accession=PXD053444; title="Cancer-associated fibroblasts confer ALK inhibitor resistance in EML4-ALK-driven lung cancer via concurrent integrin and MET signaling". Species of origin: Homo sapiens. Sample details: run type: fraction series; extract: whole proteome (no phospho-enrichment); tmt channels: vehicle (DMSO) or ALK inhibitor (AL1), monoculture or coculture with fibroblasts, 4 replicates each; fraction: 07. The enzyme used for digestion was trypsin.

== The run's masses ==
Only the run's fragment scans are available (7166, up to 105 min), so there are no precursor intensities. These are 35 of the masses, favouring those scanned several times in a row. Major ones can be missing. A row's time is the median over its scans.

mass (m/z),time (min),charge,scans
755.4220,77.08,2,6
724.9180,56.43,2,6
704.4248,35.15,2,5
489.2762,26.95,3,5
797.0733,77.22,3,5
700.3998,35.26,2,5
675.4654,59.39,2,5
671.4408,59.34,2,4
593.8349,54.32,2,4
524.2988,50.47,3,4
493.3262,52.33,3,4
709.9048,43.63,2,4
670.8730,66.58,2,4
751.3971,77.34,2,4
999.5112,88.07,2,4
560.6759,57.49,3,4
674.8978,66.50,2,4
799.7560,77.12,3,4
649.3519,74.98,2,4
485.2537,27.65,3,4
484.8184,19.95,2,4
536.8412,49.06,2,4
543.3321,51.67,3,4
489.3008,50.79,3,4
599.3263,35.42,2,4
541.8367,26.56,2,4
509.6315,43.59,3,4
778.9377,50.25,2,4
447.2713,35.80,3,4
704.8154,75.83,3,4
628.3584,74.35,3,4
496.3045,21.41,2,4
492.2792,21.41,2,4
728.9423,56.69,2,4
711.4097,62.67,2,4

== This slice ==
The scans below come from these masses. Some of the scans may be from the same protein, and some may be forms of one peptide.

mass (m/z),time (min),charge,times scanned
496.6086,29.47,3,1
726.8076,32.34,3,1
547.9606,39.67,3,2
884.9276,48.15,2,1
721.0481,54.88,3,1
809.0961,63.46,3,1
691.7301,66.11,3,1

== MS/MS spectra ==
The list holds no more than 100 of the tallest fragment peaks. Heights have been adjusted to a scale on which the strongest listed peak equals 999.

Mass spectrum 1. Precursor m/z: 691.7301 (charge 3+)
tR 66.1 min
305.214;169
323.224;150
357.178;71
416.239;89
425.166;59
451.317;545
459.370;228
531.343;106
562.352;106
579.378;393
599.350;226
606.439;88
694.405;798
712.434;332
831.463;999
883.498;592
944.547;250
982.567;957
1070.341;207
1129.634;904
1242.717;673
Candidate: [+304.2071]-FFLNGVFIHDQK[+304.2071], 0.99
Marked peaks: {"451.317": "y(1)", "579.378": "y(2)", "694.405": "y(3)", "831.463": "y(4)", "416.239": "y(4)++", "944.547": "y(5)", "599.350": "b(2)", "712.434": "b(3)", "883.498": "b(5)", "982.567": "b(6)", "1129.634": "b(7)", "1242.717": "b(8)", "562.352": "y(2)-NH3", "305.214": "tag ion"}

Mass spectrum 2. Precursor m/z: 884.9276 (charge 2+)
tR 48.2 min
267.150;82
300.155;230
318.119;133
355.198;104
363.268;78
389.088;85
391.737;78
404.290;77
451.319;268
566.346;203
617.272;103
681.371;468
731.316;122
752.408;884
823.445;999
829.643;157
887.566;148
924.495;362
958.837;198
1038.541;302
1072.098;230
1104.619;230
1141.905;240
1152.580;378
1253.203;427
Candidate: LGEMWNNTAADDK[+304.2071], 0.99
Marked peaks: {"451.319": "y(1)", "566.346": "y(2)", "681.371": "y(3)", "752.408": "y(4)", "823.445": "y(5)", "924.495": "y(6)", "1038.541": "y(7)", "1152.580": "y(8)", "300.155": "b(3)", "617.272": "b(5)", "731.316": "b(6)"}

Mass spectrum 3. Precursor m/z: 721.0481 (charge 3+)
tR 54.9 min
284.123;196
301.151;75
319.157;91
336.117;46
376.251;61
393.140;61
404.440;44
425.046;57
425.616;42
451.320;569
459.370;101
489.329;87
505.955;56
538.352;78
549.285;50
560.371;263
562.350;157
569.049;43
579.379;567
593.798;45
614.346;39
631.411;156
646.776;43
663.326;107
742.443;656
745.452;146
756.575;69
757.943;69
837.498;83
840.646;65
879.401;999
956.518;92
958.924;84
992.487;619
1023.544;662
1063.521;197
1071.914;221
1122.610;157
Candidate: [+304.2071]-DENTDIAENLYQK[+304.2071], 0.99
Marked peaks: {"451.320": "y(1)", "579.379": "y(2)", "742.443": "y(3)", "549.285": "b(2)", "663.326": "b(3)", "879.401": "b(5)", "992.487": "b(6)", "1063.521": "b(7)", "562.350": "y(2)-NH3"}

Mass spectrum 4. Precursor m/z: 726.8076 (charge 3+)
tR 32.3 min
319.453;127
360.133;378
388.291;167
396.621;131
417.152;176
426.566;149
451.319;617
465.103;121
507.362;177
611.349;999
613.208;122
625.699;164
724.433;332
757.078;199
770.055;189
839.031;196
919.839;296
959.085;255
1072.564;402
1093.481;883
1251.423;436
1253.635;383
Candidate: none found

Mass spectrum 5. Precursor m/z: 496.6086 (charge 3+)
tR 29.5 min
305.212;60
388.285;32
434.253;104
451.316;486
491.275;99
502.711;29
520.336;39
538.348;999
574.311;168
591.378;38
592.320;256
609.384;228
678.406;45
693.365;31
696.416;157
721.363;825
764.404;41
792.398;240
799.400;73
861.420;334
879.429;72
Candidate: [+304.2071]-EGTEASASK[+304.2071], 0.90
Marked peaks: {"451.316": "y(1)", "538.348": "y(2)", "609.384": "y(3)", "696.416": "y(4)", "434.253": "b(1)", "491.275": "b(2)", "592.320": "b(3)", "721.363": "b(4)", "792.398": "b(5)", "879.429": "b(6)", "520.336": "y(2)-H2O", "591.378": "y(3)-H2O", "678.406": "y(4)-H2O", "574.311": "b(3)-H2O", "861.420": "b(6)-H2O", "693.365": "a(4)", "764.404": "a(5)", "305.212": "tag ion"}

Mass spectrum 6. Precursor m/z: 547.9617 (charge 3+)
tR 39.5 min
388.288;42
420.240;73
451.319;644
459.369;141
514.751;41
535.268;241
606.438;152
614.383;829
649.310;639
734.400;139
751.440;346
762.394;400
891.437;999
Candidate: [+304.2071]-DDNLEHYK[+304.2071], 0.99
Marked peaks: {"451.319": "y(1)", "614.383": "y(2)", "751.440": "y(3)", "420.240": "b(1)", "535.268": "b(2)", "649.310": "b(3)", "762.394": "b(4)", "891.437": "b(5)", "514.751": "b(6)++", "734.400": "a(4)"}

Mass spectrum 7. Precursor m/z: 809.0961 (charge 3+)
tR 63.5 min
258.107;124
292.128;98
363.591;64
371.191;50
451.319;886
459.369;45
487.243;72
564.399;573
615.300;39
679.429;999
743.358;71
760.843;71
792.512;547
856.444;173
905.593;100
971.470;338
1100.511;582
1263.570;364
Candidate: ARMQQQLDEYQELLDIK[+304.2071], 0.99
Marked peaks: {"451.319": "y(1)", "564.399": "y(2)", "679.429": "y(3)", "792.512": "y(4)", "905.593": "y(5)", "487.243": "b(4)", "615.300": "b(5)", "743.358": "b(6)", "856.444": "b(7)", "971.470": "b(8)", "1100.511": "b(9)", "1263.570": "b(10)", "760.843": "b(12)++", "258.107": "internal-QE", "292.128": "internal-YQ", "371.191": "internal-QEL"}

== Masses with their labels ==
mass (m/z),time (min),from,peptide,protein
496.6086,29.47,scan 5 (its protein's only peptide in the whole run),[+304.2071]-EGTEASASK[+304.2071],HM13 (rests on one peptide)
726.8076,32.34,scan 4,unassigned,-
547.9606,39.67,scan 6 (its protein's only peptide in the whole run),[+304.2071]-DDNLEHYK[+304.2071],FAP (rests on one peptide)
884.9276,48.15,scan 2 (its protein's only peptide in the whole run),LGEMWNNTAADDK[+304.2071],HMGB1 (or a close relative) (rests on one peptide)
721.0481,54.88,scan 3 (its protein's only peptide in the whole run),[+304.2071]-DENTDIAENLYQK[+304.2071],C1GALT1 (rests on one peptide)
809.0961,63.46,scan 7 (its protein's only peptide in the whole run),ARMQQQLDEYQELLDIK[+304.2071],LMNA (rests on one peptide)
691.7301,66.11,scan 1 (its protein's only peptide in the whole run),[+304.2071]-FFLNGVFIHDQK[+304.2071],CCPG1 (rests on one peptide)